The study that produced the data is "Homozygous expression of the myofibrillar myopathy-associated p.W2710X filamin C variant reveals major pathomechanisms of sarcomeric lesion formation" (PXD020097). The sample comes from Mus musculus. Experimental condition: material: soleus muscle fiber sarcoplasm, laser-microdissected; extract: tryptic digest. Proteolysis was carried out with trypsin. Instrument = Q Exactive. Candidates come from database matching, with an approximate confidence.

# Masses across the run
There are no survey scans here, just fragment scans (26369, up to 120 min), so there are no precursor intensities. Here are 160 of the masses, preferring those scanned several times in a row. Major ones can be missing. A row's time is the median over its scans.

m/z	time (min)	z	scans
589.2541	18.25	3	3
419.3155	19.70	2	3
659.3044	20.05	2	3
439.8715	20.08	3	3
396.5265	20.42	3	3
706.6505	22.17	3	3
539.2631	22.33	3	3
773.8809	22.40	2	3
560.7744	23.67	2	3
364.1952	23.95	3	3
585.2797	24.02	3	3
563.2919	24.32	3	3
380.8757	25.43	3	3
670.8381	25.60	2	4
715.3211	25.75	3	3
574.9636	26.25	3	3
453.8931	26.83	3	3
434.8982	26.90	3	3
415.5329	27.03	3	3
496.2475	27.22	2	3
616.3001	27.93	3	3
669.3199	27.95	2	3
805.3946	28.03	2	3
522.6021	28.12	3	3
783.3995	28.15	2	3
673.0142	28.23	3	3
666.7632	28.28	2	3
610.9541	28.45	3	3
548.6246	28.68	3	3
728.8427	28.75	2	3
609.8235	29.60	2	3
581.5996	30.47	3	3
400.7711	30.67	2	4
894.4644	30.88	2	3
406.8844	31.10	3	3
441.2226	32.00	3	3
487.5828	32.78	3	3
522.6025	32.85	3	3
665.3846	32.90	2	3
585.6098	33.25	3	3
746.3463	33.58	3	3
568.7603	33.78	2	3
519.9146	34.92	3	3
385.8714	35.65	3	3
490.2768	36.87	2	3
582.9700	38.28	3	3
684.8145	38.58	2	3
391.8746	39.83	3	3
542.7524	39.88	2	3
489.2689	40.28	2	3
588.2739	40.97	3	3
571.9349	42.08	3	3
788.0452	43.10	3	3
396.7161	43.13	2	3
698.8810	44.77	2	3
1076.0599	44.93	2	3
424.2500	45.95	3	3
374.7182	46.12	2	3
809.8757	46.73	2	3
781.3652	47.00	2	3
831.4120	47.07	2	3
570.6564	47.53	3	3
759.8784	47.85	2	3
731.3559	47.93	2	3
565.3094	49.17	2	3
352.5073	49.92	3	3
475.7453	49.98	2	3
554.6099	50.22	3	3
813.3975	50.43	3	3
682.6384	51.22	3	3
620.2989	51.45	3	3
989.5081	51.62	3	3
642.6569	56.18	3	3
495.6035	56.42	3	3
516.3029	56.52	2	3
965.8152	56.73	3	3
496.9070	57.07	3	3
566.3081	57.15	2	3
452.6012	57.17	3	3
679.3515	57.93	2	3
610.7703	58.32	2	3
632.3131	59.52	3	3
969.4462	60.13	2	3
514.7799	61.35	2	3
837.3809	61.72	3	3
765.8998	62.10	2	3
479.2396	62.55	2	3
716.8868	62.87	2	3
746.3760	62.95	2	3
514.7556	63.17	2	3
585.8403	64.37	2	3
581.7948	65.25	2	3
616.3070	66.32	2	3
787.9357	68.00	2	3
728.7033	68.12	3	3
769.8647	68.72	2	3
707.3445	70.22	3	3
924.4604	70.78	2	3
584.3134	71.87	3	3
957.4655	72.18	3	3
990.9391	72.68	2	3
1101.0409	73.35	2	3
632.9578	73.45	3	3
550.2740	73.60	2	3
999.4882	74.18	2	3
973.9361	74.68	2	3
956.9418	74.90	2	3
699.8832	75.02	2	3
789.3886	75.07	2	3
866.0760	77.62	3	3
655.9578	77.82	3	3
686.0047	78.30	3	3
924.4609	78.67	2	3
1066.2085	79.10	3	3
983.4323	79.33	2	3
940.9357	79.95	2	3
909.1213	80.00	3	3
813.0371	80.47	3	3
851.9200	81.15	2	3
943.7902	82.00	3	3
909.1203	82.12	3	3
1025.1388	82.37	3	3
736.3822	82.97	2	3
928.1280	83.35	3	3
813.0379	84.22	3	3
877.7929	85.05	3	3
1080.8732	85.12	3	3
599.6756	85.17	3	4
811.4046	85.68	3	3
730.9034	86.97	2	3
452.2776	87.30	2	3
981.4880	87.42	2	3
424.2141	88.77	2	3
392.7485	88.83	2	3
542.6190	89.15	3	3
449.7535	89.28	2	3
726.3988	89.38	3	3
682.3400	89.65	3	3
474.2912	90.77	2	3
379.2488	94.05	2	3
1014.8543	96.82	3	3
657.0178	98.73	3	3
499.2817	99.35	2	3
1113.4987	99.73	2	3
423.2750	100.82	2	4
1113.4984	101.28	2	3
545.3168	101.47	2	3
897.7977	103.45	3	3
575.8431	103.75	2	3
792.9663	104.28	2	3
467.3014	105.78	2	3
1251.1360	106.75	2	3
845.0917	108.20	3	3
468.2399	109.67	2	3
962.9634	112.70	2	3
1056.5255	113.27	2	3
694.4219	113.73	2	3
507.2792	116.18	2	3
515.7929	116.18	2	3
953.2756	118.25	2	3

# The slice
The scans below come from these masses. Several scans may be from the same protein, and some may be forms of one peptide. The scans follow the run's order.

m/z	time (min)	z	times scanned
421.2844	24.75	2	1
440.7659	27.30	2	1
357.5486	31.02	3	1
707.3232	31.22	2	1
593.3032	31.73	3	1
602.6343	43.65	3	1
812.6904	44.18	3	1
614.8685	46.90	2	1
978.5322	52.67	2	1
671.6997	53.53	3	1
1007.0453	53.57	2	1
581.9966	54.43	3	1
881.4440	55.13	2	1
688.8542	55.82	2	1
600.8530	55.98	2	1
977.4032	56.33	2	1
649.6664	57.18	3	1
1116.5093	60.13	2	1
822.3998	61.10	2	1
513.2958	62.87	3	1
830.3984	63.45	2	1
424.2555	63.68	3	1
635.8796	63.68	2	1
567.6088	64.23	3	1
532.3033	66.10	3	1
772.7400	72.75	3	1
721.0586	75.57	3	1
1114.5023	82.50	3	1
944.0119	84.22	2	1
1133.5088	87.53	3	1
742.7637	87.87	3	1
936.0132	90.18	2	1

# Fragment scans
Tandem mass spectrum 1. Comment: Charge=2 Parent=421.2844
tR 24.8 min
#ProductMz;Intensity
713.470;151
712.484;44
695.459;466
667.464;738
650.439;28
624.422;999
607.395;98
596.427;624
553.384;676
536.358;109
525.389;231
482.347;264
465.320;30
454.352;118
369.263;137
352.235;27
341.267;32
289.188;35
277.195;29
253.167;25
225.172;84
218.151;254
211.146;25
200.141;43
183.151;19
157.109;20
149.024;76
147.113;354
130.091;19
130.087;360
Putative IDs:
  RLVIAAAK 99%
Peak identities: y1-NH3 (130.087) | y1 (147.113) | y2-H2O (200.141) | y2 (218.151) | b2-NH3 (253.167) | b5++ (277.195) | y3 (289.188) | a3 (341.267) | b3-NH3 (352.235) | b3 (369.263) | a4 (454.352) | b4-NH3 (465.320) | b4 (482.347) | a5 (525.389) | b5-NH3 (536.358) | b5 (553.384) | a6 (596.427) | b6-NH3 (607.395) | b6 (624.422) | a7 (667.464) | b7 (695.459)

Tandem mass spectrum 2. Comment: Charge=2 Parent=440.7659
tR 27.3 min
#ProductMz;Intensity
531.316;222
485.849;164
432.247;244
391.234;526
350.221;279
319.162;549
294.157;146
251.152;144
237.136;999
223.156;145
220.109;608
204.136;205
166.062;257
Putative IDs:
  VHIVIDK[+57.0215] 55%
  VHIVID[+57.0215]K 20%
  none of these 25%
The fragments leave the site open.
Peak identities, taking the likeliest candidate: y1 (204.136) | internal HI-CO (223.156) | b2 (237.136) | internal HI (251.152) | y2 (319.162) | b3 (350.221) | y6++ (391.234) | y3 (432.247) | y4 (531.316)

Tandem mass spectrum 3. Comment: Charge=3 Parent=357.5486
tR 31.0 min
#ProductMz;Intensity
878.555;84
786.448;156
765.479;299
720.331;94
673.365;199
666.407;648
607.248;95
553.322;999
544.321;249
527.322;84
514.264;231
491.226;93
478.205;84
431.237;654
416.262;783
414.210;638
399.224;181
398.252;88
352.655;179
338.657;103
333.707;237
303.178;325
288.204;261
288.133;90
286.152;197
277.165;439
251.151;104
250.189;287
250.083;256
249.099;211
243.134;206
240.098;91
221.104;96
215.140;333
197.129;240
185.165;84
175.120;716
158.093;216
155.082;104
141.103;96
Putative IDs:
  [+57.0215]-VKLEIQQR 70%
  none of these 30%
Peak identities: y1-NH3 (158.093) | y1 (175.120) | y2-NH3 (286.152) | y2 (303.178) | y3-NH3 (414.210) | y3 (431.237) | b4 (527.322) | y4 (544.321) | y5 (673.365) | y6 (786.448)

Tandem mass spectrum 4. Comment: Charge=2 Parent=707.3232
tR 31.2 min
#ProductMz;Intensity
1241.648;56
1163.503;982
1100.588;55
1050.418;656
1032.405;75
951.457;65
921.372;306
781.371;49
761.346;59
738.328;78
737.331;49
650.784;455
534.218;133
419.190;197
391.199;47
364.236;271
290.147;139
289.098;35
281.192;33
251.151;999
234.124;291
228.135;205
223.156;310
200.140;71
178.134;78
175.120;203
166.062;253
Putative IDs:
  IHLEC[+57.0215]QVDEDR 99%
Peak identities: y1 (175.120) | internal QV-CO (200.140) | a2 (223.156) | internal QV (228.135) | b2 (251.151) | internal C[+57.0215]Q (289.098) | y2 (290.147) | b3 (364.236) | y3 (419.190) | y4 (534.218) | y10++ (650.784) | y6 (761.346) | b6 (781.371) | y7 (921.372) | y8-H2O (1032.405) | y8 (1050.418) | y9 (1163.503)

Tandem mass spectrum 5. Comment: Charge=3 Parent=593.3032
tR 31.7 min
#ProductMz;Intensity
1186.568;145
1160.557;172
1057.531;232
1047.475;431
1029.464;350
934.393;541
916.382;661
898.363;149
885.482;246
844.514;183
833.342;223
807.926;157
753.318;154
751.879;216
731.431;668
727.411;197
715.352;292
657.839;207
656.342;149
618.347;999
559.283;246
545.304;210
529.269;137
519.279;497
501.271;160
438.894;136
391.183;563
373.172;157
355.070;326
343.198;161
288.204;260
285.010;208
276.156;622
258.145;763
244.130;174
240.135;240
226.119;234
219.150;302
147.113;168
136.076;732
Putative IDs:
  YGTDHTSATLIVKDEK 99%
Peak identities: immonium Y (136.076) | y1 (147.113) | internal KD (244.130) | y2-H2O (258.145) | y2 (276.156) | internal VKD (343.198) | y3-H2O (373.172) | y3 (391.183) | y4-H2O (501.271) | y4 (519.279) | y5 (618.347) | y6 (731.431) | b14++ (751.879) | y15++ (807.926) | b8 (833.342) | y7 (844.514) | b9-H2O (916.382) | b9 (934.393) | b10-H2O (1029.464) | b10 (1047.475) | b11 (1160.557)

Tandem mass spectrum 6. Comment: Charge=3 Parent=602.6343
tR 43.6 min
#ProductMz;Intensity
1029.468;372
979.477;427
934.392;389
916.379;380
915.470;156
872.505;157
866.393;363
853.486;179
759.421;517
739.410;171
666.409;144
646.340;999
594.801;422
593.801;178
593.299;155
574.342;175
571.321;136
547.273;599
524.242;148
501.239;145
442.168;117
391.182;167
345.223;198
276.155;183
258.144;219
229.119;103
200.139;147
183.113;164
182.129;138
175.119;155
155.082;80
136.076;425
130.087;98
Putative IDs:
  YGTDHTSATLIVK[+27.9949]DEK 40%
  none of these 60%
Peak identities: y1-NH3 (130.087) | immonium Y (136.076) | y2-H2O (258.144) | y2 (276.155) | y3 (391.182) | b10++ (524.242) | y4 (547.273) | y5 (646.340) | y6 (759.421) | y7 (872.505) | b9-H2O (916.379) | b9 (934.392) | b10-H2O (1029.468)

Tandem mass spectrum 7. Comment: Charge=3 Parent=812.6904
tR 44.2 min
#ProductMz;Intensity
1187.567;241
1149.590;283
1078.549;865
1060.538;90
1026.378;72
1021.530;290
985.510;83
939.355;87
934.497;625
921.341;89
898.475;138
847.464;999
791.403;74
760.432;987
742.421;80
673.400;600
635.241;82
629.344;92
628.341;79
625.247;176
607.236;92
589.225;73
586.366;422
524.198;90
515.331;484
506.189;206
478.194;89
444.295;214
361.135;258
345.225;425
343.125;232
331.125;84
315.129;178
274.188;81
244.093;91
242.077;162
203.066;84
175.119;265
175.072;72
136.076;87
Putative IDs:
  DSGTYTC[+57.0215]TASNEAGSSSSSAAVAVR 99%
Peak identities: immonium Y (136.076) | a2 (175.072) | y1 (175.119) | b2 (203.066) | b3-H2O (242.077) | internal NE (244.093) | y2 (274.188) | internal NEA (315.129) | internal SNE (331.125) | b4-H2O (343.125) | y3 (345.225) | b4 (361.135) | y4 (444.295) | b5-H2O (506.189) | y5 (515.331) | b5 (524.198) | y6 (586.366) | b6-H2O (607.236) | b6 (625.247) | y7 (673.400) | y8-H2O (742.421) | y8 (760.432) | y9 (847.464) | y10 (934.497) | b9-H2O (939.355) | y11 (1021.530) | b10-H2O (1026.378) | y12-H2O (1060.538) | y12 (1078.549) | y13 (1149.590)

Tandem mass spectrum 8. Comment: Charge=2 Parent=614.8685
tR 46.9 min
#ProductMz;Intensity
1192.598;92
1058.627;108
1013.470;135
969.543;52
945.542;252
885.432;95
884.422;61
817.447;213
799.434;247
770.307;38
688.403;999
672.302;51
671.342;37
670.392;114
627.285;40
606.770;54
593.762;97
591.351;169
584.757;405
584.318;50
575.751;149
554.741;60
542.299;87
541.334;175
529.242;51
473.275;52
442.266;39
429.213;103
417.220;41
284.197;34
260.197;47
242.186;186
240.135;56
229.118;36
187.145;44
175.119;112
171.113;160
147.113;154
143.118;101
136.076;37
Putative IDs:
  VALKEPPSFIK 99%
Peak identities: a2 (143.118) | y1 (147.113) | b2 (171.113) | y2-H2O (242.186) | y2 (260.197) | b3 (284.197) | internal PPSF (429.213) | internal ALKE (442.266) | y8++ (473.275) | b5 (541.334) | internal PPSFI (542.299) | y5 (591.351) | y6-H2O (670.392) | y6 (688.403) | y7-H2O (799.434) | y7 (817.447) | y8 (945.542) | b9 (969.543) | y9 (1058.627)

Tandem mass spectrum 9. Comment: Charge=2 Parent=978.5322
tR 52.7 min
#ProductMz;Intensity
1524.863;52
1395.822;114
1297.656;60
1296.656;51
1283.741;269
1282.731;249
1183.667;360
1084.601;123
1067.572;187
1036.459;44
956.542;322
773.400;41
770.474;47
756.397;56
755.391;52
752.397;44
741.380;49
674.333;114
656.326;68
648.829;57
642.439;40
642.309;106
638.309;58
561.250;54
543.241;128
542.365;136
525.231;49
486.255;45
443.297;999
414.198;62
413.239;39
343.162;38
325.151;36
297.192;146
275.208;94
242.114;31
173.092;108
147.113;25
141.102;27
Putative IDs:
  ATSTAELVVQGEEVVPAKK 99%
Peak identities: y1 (147.113) | b2 (173.092) | b3-H2O (242.114) | y2 (275.208) | internal PAK (297.192) | b4-H2O (343.162) | internal AELV (413.239) | b5-H2O (414.198) | y4 (443.297) | y5 (542.365) | b6-H2O (543.241) | b6 (561.250) | b7-H2O (656.326) | b7 (674.333) | b8-H2O (755.391) | y7 (770.474) | b8 (773.400) | y9 (956.542) | y10-NH3 (1067.572) | y10 (1084.601) | y11 (1183.667) | y12 (1282.731) | y12 iso1 (1283.741) | y13 (1395.822) | y14 (1524.863)

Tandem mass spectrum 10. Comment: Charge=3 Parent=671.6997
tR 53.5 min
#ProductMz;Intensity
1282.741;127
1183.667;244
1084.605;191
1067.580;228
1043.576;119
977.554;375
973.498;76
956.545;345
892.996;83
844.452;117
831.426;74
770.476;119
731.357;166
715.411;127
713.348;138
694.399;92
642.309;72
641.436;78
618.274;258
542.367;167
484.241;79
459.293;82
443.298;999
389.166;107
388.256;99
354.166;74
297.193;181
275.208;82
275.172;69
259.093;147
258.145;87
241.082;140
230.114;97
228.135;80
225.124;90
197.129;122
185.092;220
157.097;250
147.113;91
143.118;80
Compared with scan 9, the neutral mass is about 57.03 Da heavier. Recurring here: that scan's y2, y4, y5, y7, y9, y10, y11 and y12. Shifted by that mass: scan 9's b2 to 230.114, b6 to 618.274, b7 to 731.357.
Putative IDs:
  [+57.0215]-ATSTAELVVQGEEVVPAKK 70%
  none of these 30%
Peak identities: y1 (147.113) | internal VP (197.129) | internal VQ (228.135) | b2 (230.114) | internal EE-H2O (241.082) | internal EE (259.093) | y2 (275.208) | internal PAK (297.193) | internal STAE (389.166) | y4 (443.298) | y5 (542.367) | b6 (618.274) | y6 (641.436) | b7-H2O (713.348) | b7 (731.357) | y7 (770.476) | y9 (956.545) | y10-NH3 (1067.580) | y10 (1084.605) | y11 (1183.667) | y12 (1282.741)

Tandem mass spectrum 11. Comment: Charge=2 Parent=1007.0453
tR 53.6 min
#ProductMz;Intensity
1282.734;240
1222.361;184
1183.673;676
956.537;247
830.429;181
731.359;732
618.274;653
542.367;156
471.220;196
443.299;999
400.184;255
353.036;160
Putative IDs:
  [+57.0215]-ATSTAELVVQGEEVVPAKK 40%
  none of these 60%
Peak identities: b4-H2O (400.184) | y4 (443.299) | b5-H2O (471.220) | y5 (542.367) | b6 (618.274) | b7 (731.359) | b8 (830.429) | y9 (956.537) | y11 (1183.673) | y12 (1282.734)

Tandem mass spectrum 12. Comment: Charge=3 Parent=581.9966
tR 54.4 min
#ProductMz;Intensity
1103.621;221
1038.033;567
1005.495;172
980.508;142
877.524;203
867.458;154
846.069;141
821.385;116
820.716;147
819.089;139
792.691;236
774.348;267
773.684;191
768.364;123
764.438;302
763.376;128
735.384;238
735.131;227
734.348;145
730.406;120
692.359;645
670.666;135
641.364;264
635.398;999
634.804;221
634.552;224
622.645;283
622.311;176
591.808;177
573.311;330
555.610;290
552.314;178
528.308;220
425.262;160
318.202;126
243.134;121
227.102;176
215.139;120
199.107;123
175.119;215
Putative IDs:
  [+57.0215]-AKEIAAPELEPLHLR 25%
  none of these 75%
Peak identities: y1 (175.119) | y5++ (318.202) | y3 (425.262) | y9++ (552.314) | y5 (635.398) | b6 (641.364) | y6 (764.438) | b8 (867.458) | y7 (877.524) | y9 (1103.621)

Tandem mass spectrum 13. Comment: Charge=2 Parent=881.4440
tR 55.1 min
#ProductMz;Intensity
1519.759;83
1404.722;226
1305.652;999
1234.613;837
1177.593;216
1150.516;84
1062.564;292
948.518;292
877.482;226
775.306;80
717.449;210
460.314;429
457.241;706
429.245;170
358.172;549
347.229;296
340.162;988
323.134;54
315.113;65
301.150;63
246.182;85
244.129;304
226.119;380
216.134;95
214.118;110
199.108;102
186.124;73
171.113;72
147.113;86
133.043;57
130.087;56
Putative IDs:
  [+57.0215]-VSNVAGDNAC[+57.0215]SGILTVK 75%
  none of these 25%
Peak identities: y1-NH3 (130.087) | immonium C(cam) (133.043) | y1 (147.113) | internal VA (171.113) | internal NV-CO (186.124) | internal NV (214.118) | a2 (216.134) | b2-H2O (226.119) | b2 (244.129) | y2 (246.182) | internal SNV (301.150) | b3-H2O (340.162) | y3 (347.229) | b3 (358.172) | a4 (429.245) | b4 (457.241) | y4 (460.314) | y7 (717.449) | y8 (877.482) | y9 (948.518) | y10 (1062.564) | y11 (1177.593) | y12 (1234.613) | y13 (1305.652) | y14 (1404.722)

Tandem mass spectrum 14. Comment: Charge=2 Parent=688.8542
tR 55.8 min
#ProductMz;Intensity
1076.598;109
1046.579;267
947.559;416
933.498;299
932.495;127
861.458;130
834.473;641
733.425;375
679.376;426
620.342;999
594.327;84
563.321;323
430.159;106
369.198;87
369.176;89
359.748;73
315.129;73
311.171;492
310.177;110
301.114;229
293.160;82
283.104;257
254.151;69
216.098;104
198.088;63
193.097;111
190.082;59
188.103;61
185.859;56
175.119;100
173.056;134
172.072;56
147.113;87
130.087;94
Putative IDs:
  DGQELTLGPK[+27.9949]YK 90%
Peak identities: y1-NH3 (130.087) | y1 (147.113) | b2 (173.056) | internal PK[+27.9949] (254.151) | b3-H2O (283.104) | b3 (301.114) | y2 (310.177) | internal GPK[+27.9949] (311.171) | internal GQE (315.129) | b4 (430.159) | y4 (563.321) | y5 (620.342) | y6 (733.425) | y7 (834.473) | y8 (947.559) | y9 (1076.598)

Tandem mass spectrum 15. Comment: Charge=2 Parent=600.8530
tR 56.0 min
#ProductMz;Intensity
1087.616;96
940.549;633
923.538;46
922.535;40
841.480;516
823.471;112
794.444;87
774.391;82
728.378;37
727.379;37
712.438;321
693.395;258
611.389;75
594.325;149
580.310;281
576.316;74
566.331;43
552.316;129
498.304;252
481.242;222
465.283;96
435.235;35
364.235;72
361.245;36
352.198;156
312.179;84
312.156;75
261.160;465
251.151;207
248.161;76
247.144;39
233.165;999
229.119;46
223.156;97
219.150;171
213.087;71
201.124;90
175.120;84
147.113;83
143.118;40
Putative IDs:
  LFVETLHITK 99%
Peak identities: y1 (147.113) | internal VE-CO (201.124) | internal FV-CO (219.150) | internal LH-CO (223.156) | internal VE (229.119) | a2 (233.165) | internal FV (247.144) | y2 (248.161) | internal LH (251.151) | b2 (261.160) | internal TLH (352.198) | y3 (361.245) | internal LHI (364.235) | internal TLHI (465.283) | internal ETLH (481.242) | y4 (498.304) | y5 (611.389) | y6 (712.438) | y7-H2O (823.471) | y7 (841.480) | y8-H2O (922.535) | y8-H2O iso1 (923.538) | y8 (940.549) | y9 (1087.616)

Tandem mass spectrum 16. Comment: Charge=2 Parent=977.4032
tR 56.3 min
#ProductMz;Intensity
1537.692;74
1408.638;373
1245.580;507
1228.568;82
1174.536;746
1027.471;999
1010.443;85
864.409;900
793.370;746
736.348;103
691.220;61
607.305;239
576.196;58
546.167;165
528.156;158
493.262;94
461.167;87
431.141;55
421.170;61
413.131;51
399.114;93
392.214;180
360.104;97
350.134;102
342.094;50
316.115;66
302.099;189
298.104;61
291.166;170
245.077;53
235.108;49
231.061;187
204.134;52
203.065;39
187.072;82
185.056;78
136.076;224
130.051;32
Putative IDs:
  DDEGEYAFYAGENTTSGK 99%
Peak identities: immonium Y (136.076) | internal EG (187.072) | a2 (203.065) | y2 (204.134) | b2 (231.061) | internal YA (235.108) | internal DE (245.077) | y3 (291.166) | internal EGE-H2O (298.104) | internal DEG (302.099) | internal EGE (316.115) | b3-H2O (342.094) | internal GEY (350.134) | b3 (360.104) | y4 (392.214) | b4-H2O (399.114) | internal GEYA (421.170) | internal DEGE (431.141) | y5 (493.262) | b5-H2O (528.156) | b5 (546.167) | y6 (607.305) | b6-H2O (691.220) | y7 (736.348) | y8 (793.370) | y9 (864.409) | y10-NH3 (1010.443) | y10 (1027.471) | y11 (1174.536) | y12 (1245.580) | y13 (1408.638) | y14 (1537.692)

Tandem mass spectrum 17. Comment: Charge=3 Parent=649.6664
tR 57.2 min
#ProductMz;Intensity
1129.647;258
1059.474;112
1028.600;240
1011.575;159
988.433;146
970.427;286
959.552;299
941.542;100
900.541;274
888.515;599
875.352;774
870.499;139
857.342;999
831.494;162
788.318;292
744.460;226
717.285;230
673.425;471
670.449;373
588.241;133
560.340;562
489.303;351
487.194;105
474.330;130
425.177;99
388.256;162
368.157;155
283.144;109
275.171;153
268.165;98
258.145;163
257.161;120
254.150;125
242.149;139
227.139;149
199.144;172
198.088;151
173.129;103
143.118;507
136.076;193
Putative IDs:
  TEHGYEASIAGSAIATLQK 99%
Peak identities: immonium Y (136.076) | internal LQ (242.149) | y2-H2O (257.161) | y2-NH3 (258.145) | y2 (275.171) | b3 (368.157) | y3 (388.256) | b4 (425.177) | internal EHGY (487.194) | y4 (489.303) | y5 (560.340) | b5 (588.241) | y6 (673.425) | b6 (717.285) | y7 (744.460) | b7 (788.318) | y8 (831.494) | b8-H2O (857.342) | y9-H2O (870.499) | b8 (875.352) | y9 (888.515) | y10-H2O (941.542) | y10 (959.552) | b9-H2O (970.427) | b9 (988.433) | b10 (1059.474)

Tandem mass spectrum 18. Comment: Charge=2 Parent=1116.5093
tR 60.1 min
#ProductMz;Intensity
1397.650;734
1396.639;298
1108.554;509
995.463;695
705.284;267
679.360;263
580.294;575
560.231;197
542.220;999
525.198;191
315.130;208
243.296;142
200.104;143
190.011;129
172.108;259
Putative IDs:
  [+57.0215]-AADSGTYIC[+57.0215]QLSNDVGTTSSK 40%
  none of these 60%
Peak identities: a2 (172.108) | b2 (200.104) | b3 (315.130) | b6-H2O (542.220) | b6 (560.231) | y6 (580.294) | y7 (679.360) | b7-H2O (705.284) | y10 (995.463) | y11 (1108.554) | y13 (1396.639)

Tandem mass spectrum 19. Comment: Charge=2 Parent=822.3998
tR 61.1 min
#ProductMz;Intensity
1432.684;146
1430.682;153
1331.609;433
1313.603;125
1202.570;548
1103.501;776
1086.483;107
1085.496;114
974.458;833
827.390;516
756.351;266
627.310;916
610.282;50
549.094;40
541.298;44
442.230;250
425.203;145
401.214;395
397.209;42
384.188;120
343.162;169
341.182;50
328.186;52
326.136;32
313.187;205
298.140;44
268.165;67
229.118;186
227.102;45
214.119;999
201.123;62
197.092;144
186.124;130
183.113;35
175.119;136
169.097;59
Putative IDs:
  VNVEVEFAEPEPER 99%
Peak identities: y1 (175.119) | a2 (186.124) | b2-NH3 (197.092) | internal VE-CO (201.123) | b2 (214.119) | internal EP (227.102) | internal VE (229.118) | internal AEP (298.140) | b3 (313.187) | internal VEV (328.186) | internal NVE (343.162) | y3-NH3 (384.188) | y3 (401.214) | b4-NH3 (425.203) | b4 (442.230) | b5 (541.298) | y5-NH3 (610.282) | y5 (627.310) | y6 (756.351) | y7 (827.390) | y8 (974.458) | y9-H2O (1085.496) | y9-NH3 (1086.483) | y9 (1103.501) | y10 (1202.570) | y11-H2O (1313.603) | y11 (1331.609) | y12 (1430.682)

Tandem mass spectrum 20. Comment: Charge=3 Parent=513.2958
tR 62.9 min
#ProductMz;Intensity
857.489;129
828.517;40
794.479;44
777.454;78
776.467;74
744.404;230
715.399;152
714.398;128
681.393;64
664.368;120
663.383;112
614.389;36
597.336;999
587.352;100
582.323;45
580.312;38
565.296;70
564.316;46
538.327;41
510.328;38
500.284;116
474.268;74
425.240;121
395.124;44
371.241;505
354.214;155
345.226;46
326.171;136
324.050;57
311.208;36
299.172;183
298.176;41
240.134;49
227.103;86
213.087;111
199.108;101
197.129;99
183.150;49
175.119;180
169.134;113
Putative IDs:
  QKPDIVLFPEPVR 99%
Peak identities: internal PV-CO (169.134) | y1 (175.119) | internal PV (197.129) | internal PE-CO (199.108) | internal PD (213.087) | internal PE (227.103) | b2-NH3 (240.134) | y5++ (299.172) | internal PDI (326.171) | b3 (354.214) | y3 (371.241) | internal PDIV (425.240) | y4 (500.284) | internal PDIVL (538.327) | b5-H2O (564.316) | b5-NH3 (565.296) | y5-NH3 (580.312) | b5 (582.323) | y5 (597.336) | b6-H2O (663.383) | b6-NH3 (664.368) | b6 (681.393) | y6 (744.404) | b7-H2O (776.467) | b7-NH3 (777.454) | b7 (794.479) | y7 (857.489)

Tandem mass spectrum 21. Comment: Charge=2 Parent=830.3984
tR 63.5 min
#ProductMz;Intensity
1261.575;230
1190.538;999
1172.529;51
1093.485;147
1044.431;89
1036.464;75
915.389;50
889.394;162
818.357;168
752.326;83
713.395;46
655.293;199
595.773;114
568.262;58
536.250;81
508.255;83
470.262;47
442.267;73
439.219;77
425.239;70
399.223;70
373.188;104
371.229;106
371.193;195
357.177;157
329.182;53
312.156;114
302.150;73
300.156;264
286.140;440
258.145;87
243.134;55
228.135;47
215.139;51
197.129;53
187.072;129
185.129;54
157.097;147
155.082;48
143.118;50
Putative IDs:
  VGEIAPGFAYSEYEK 99%
Peak identities: internal PG (155.082) | b2 (157.097) | internal IA (185.129) | internal GE (187.072) | internal EI-CO (215.139) | internal EI (243.134) | a3 (258.145) | b3 (286.140) | internal GEI (300.156) | internal PGF (302.150) | internal GEIA (371.193) | a4 (371.229) | internal APGF (373.188) | b4 (399.223) | y3 (439.219) | a5 (442.267) | b5 (470.262) | internal PGFAY (536.250) | y4 (568.262) | y10++ (595.773) | y5 (655.293) | y6 (818.357) | y7 (889.394) | y8 (1036.464) | y9 (1093.485) | y10-H2O (1172.529) | y10 (1190.538) | y11 (1261.575)

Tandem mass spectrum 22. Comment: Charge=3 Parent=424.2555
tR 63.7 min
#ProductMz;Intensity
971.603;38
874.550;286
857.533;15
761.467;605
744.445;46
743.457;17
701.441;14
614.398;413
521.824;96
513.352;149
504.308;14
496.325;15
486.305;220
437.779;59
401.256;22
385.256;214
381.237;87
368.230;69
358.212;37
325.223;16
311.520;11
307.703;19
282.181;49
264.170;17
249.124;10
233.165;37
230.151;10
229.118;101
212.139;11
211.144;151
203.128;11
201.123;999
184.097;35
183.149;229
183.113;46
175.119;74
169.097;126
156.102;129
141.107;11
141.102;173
Putative IDs:
  DIAPLFTKPLR 99%
Peak identities: internal AP-CO (141.102) | internal AP (169.097) | y1 (175.119) | internal PL-CO (183.149) | a2 (201.123) | internal PL (211.144) | internal TK-H2O (212.139) | b2 (229.118) | internal TK (230.151) | internal FT (249.124) | internal IAP (282.181) | y5++ (307.703) | internal PLF (358.212) | y3-NH3 (368.230) | y6++ (381.237) | y3 (385.256) | y7++ (437.779) | y8++ (486.305) | y4-NH3 (496.325) | y4 (513.352) | y9++ (521.824) | y5 (614.398) | y6-H2O (743.457) | y6-NH3 (744.445) | y6 (761.467) | y7 (874.550) | y8 (971.603)

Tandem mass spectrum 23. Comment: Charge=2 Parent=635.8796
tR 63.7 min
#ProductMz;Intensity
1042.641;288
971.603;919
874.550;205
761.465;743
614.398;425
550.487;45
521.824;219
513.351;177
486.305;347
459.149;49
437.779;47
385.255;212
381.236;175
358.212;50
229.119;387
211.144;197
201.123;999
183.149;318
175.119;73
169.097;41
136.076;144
Same neutral mass as scan 22, in a different charge state and at about the same time. Shared peaks include scan 22's y5, y6, y6++, y7, y7++, y8, y8++ and y9++.
Putative IDs:
  DIAPLFTKPLR 99%
Peak identities: internal AP (169.097) | y1 (175.119) | internal PL-CO (183.149) | a2 (201.123) | internal PL (211.144) | b2 (229.119) | internal PLF (358.212) | y6++ (381.236) | y3 (385.255) | y7++ (437.779) | y8++ (486.305) | y4 (513.351) | y9++ (521.824) | y5 (614.398) | y6 (761.465) | y7 (874.550) | y8 (971.603) | y9 (1042.641)

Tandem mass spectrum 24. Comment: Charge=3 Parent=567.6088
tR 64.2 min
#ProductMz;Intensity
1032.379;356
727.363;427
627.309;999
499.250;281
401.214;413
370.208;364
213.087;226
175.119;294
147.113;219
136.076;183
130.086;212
Putative IDs:
  [+57.0215]-VNVEVEFAEPEPER 40%
  none of these 60%
Peak identities: y1 (175.119) | b3 (370.208) | y3 (401.214) | b4 (499.250) | y5 (627.309) | b6 (727.363)

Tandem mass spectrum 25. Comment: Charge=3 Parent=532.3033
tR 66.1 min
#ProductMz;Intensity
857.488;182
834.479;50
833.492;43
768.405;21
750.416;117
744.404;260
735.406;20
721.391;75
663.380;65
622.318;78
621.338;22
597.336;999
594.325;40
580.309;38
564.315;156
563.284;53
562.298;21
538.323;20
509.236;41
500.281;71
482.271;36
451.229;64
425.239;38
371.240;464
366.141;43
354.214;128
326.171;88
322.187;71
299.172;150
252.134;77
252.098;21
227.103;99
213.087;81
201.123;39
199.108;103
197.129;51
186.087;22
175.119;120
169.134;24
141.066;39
Compared with scan 20, this peptide measures about 57.02 Da heavier. Shared peaks include scan 20's y1, y3, y4, y5, y5++, y6 and y7.
Putative IDs:
  [+57.0215]-QKPDIVLFPEPVR 65%
  QK[+57.0215]PDIVLFPEPVR 5%
  none of these 30%
The fragments leave the site open.
Peak identities, taking the likeliest candidate: internal PV-CO (169.134) | y1 (175.119) | b1 (186.087) | internal PV (197.129) | internal PE-CO (199.108) | internal PD (213.087) | internal PE (227.103) | y5++ (299.172) | internal PDI (326.171) | y3-NH3 (354.214) | y3 (371.240) | internal PDIV (425.239) | y4-H2O (482.271) | y4 (500.281) | b4-NH3 (509.236) | internal PDIVL (538.323) | y5-NH3 (580.309) | y5 (597.336) | b5-H2O (621.338) | b5-NH3 (622.318) | b6-NH3 (721.391) | y6 (744.404) | b7-H2O (833.492) | b7-NH3 (834.479) | y7 (857.488)

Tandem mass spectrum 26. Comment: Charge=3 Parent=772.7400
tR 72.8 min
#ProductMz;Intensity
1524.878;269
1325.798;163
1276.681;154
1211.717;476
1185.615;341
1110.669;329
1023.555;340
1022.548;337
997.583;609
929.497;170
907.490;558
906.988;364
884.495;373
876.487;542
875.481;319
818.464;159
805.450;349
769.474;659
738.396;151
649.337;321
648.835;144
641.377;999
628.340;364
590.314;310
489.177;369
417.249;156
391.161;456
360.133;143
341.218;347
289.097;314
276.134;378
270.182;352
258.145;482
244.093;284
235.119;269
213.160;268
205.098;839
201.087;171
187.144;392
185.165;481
Putative IDs:
  FGADIC[+57.0215]QAELTIIDKPHFIK 99%
Peak identities: internal AE (201.087) | b2 (205.098) | internal PH (235.119) | internal GAD (244.093) | b3 (276.134) | internal C[+57.0215]Q (289.097) | internal C[+57.0215]QA (360.133) | b4 (391.161) | internal C[+57.0215]QAE (489.177) | y5 (641.377) | y6 (769.474) | y14-NH3++ (818.464) | y7 (884.495) | y15++ (906.988) | y15++ iso1 (907.490) | y8 (997.583) | y9 (1110.669) | y10 (1211.717) | y13 (1524.878)

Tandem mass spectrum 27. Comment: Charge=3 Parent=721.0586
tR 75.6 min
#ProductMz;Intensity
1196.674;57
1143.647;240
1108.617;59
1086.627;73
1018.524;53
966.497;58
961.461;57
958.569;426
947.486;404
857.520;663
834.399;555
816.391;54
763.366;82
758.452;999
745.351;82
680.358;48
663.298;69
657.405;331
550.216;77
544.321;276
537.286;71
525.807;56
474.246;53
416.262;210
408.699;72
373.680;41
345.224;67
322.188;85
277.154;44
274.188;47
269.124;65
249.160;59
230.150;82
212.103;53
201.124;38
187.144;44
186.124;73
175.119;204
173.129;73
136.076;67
Putative IDs:
  [+57.0215]-KVDDFTALAGQTVTLQAAVR 85%
  K[+57.0215]VDDFTALAGQTVTLQAAVR 5%
The fragments leave the site open.
Peak identities, taking the likeliest candidate: internal TV-CO (173.129) | y1 (175.119) | b1 (186.124) | internal TV (201.124) | y2 (274.188) | y3 (345.224) | b7-H2O++ (408.699) | y4 (416.262) | b8++ (474.246) | y5 (544.321) | y6 (657.405) | b6-H2O (745.351) | y7 (758.452) | b6 (763.366) | b7-H2O (816.391) | b7 (834.399) | y8 (857.520) | b8 (947.486) | y9 (958.569) | b9 (1018.524) | y10 (1086.627) | y11 (1143.647) | y12-H2O (1196.674)

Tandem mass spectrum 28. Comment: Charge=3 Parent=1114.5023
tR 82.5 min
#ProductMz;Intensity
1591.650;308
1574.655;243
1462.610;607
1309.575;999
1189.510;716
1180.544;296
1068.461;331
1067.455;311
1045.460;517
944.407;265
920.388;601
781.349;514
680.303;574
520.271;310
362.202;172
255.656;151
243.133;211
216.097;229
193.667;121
Putative IDs:
  FSFHDNTAFLEISQLEGTDSGTYTC[+57.0215]SATNK 90%
Peak identities: internal NT (216.097) | internal LE (243.133) | y3 (362.202) | y5 (520.271) | y6 (680.303) | y7 (781.349) | b8 (920.388) | y8 (944.407) | y9 (1045.460) | b9 (1067.455) | b9 iso1 (1068.461) | b10 (1180.544) | y11 (1189.510) | b11 (1309.575) | y14 (1462.610) | y15 (1591.650)

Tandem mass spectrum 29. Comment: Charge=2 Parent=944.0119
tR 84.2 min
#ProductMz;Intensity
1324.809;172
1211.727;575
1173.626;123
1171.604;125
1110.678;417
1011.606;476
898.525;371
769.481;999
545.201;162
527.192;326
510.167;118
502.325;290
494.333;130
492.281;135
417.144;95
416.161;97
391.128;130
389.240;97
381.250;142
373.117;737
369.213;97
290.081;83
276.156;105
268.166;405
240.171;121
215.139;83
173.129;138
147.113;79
Putative IDs:
  ENM[+15.9949]ATLTVLEPAVIIEK 99%
Peak identities: y1 (147.113) | internal TL (215.139) | internal PAV (268.166) | y2 (276.156) | b3-H2O (373.117) | internal PAVI (381.250) | y3 (389.240) | b3 (391.128) | internal PAVII (494.333) | y4 (502.325) | b5-H2O (545.201) | y7 (769.481) | y8 (898.525) | y9 (1011.606) | y10 (1110.678) | y11 (1211.727) | y12 (1324.809)

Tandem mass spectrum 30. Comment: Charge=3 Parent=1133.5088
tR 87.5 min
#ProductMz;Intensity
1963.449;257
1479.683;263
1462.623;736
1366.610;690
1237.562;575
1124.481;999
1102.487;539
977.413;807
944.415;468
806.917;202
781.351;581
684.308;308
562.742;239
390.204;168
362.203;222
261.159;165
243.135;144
Putative IDs:
  FSFH[+57.0215]DNTAFLEISQLEGTDSGTYTC[+57.0215]SATNK 15%
  [+57.0215]-FSFHDNTAFLEISQLEGTDSGTYTC[+57.0215]SATNK 15%
  none of these 70%
The fragments leave the site open.
Peak identities, taking the likeliest candidate: internal LE (243.135) | y2 (261.159) | y3 (362.203) | internal FLE (390.204) | b9++ (562.742) | y7 (781.351) | y8 (944.415) | b8 (977.413) | y10 (1102.487) | b9 (1124.481) | b10 (1237.562) | b11 (1366.610) | y14 (1462.623) | b12 (1479.683)

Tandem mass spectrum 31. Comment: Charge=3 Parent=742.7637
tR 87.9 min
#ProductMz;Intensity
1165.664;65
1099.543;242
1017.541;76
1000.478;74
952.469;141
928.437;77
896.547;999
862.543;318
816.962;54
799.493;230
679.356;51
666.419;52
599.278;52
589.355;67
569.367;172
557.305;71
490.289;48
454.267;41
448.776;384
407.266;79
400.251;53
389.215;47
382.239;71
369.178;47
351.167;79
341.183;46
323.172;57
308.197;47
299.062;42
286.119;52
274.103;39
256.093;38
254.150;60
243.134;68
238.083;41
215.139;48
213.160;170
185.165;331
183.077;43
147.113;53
Putative IDs:
  VIVKEPPVFSSFPPIVETLK 99%
Peak identities: y1 (147.113) | a2 (185.165) | b2 (213.160) | internal TL (215.139) | internal PPI (308.197) | b7++ (382.239) | y7++ (400.251) | internal PPIV (407.266) | y8++ (448.776) | internal VKEP (454.267) | y4 (490.289) | b5 (569.367) | y5 (589.355) | b6 (666.419) | y7 (799.493) | b8 (862.543) | y8 (896.547) | b11-H2O (1165.664)

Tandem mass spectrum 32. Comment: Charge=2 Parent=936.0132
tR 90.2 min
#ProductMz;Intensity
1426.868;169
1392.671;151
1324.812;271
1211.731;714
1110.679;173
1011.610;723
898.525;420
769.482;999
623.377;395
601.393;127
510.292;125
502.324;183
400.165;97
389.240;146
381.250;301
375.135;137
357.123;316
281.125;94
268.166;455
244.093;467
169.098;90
Against scan 29, this peptide measures about 16.00 Da lighter. Recurring here: that scan's y3, y4, y7, y8, y9, y10, y11 and y12. Moved by the same mass: that scan's b3 to 375.135.
Putative IDs:
  ENMATLTVLEPAVIIEK 99%
Peak identities: internal PA (169.098) | b2 (244.093) | internal PAV (268.166) | b3-H2O (357.123) | b3 (375.135) | internal PAVI (381.250) | y3 (389.240) | y4 (502.324) | y5 (601.393) | internal PAVIIE (623.377) | y7 (769.482) | y8 (898.525) | y9 (1011.610) | y10 (1110.679) | y11 (1211.731) | y12 (1324.812)

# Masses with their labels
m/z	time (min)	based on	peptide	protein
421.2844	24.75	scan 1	RLVIAAAK	Ttn (or a close relative)
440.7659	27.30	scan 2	VHIVIDK[+57.0215] (uncertain)	Ttn, if the peptide is right
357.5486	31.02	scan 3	[+57.0215]-VKLEIQQR (uncertain)	Ttn, if the peptide is right
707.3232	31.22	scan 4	IHLEC[+57.0215]QVDEDR	Ttn
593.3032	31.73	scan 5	YGTDHTSATLIVKDEK	Ttn
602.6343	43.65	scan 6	YGTDHTSATLIVK[+27.9949]DEK (only a guess)	Ttn, if the peptide is right
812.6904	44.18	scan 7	DSGTYTC[+57.0215]TASNEAGSSSSSAAVAVR	Ttn
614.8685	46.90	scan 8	VALKEPPSFIK	Ttn
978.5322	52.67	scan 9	ATSTAELVVQGEEVVPAKK	Ttn
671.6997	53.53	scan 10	[+57.0215]-ATSTAELVVQGEEVVPAKK (uncertain)	Ttn, if the peptide is right
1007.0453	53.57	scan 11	[+57.0215]-ATSTAELVVQGEEVVPAKK (only a guess)	Ttn, if the peptide is right
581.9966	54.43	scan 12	[+57.0215]-AKEIAAPELEPLHLR (only a guess)	Ttn, if the peptide is right
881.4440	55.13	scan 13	[+57.0215]-VSNVAGDNAC[+57.0215]SGILTVK (uncertain)	Ttn, if the peptide is right
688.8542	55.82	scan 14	DGQELTLGPK[+27.9949]YK	Ttn
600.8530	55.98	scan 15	LFVETLHITK	Ttn
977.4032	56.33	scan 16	DDEGEYAFYAGENTTSGK	Ttn
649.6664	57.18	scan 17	TEHGYEASIAGSAIATLQK	Ttn
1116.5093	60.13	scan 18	[+57.0215]-AADSGTYIC[+57.0215]QLSNDVGTTSSK (only a guess)	Ttn, if the peptide is right
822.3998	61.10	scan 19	VNVEVEFAEPEPER	Ttn
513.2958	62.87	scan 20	QKPDIVLFPEPVR	Ttn
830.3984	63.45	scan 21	VGEIAPGFAYSEYEK	Ttn
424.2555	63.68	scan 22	DIAPLFTKPLR	Ttn
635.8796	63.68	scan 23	DIAPLFTKPLR	Ttn
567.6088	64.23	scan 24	[+57.0215]-VNVEVEFAEPEPER (only a guess)	Ttn, if the peptide is right
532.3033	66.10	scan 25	[+57.0215]-QKPDIVLFPEPVR (uncertain)	Ttn, if the peptide is right
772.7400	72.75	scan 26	FGADIC[+57.0215]QAELTIIDKPHFIK	Ttn
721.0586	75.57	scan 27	[+57.0215]-KVDDFTALAGQTVTLQAAVR (site uncertain)	Ttn
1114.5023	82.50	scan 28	FSFHDNTAFLEISQLEGTDSGTYTC[+57.0215]SATNK	Ttn
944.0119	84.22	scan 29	ENM[+15.9949]ATLTVLEPAVIIEK	Ttn
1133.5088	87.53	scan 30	FSFH[+57.0215]DNTAFLEISQLEGTDSGTYTC[+57.0215]SATNK (only a guess)	Ttn, if the peptide is right
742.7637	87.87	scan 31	VIVKEPPVFSSFPPIVETLK	Ttn
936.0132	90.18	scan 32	ENMATLTVLEPAVIIEK	Ttn

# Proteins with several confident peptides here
- Scans 1, 4, 5, 7, 8, 9, 14, 15, 16, 17, 19, 20, 21, 22, 23, 26, 27, 28, 29, 31 and 32: 19 peptides of Titin (Ttn, A2ASS6). These scans cover residues 185-203, 827-845, 1204-1218, 1651-1664, 1789-1804, 1845-1857, 2603-2620, 2681-2688, 2883-2892, 4517-4536, 4549-4559, 4598-4622, 4817-4836, 4998-5008, 5503-5514, 5611-5640, 5930-5940, 6399-6418 and 6581-6597 of its 35213 residues. 1 of the peptides could also come from a close relative. Scans 2, 3, 6, 10, 11, 12, 13, 18, 24, 25 and 30 may belong here too.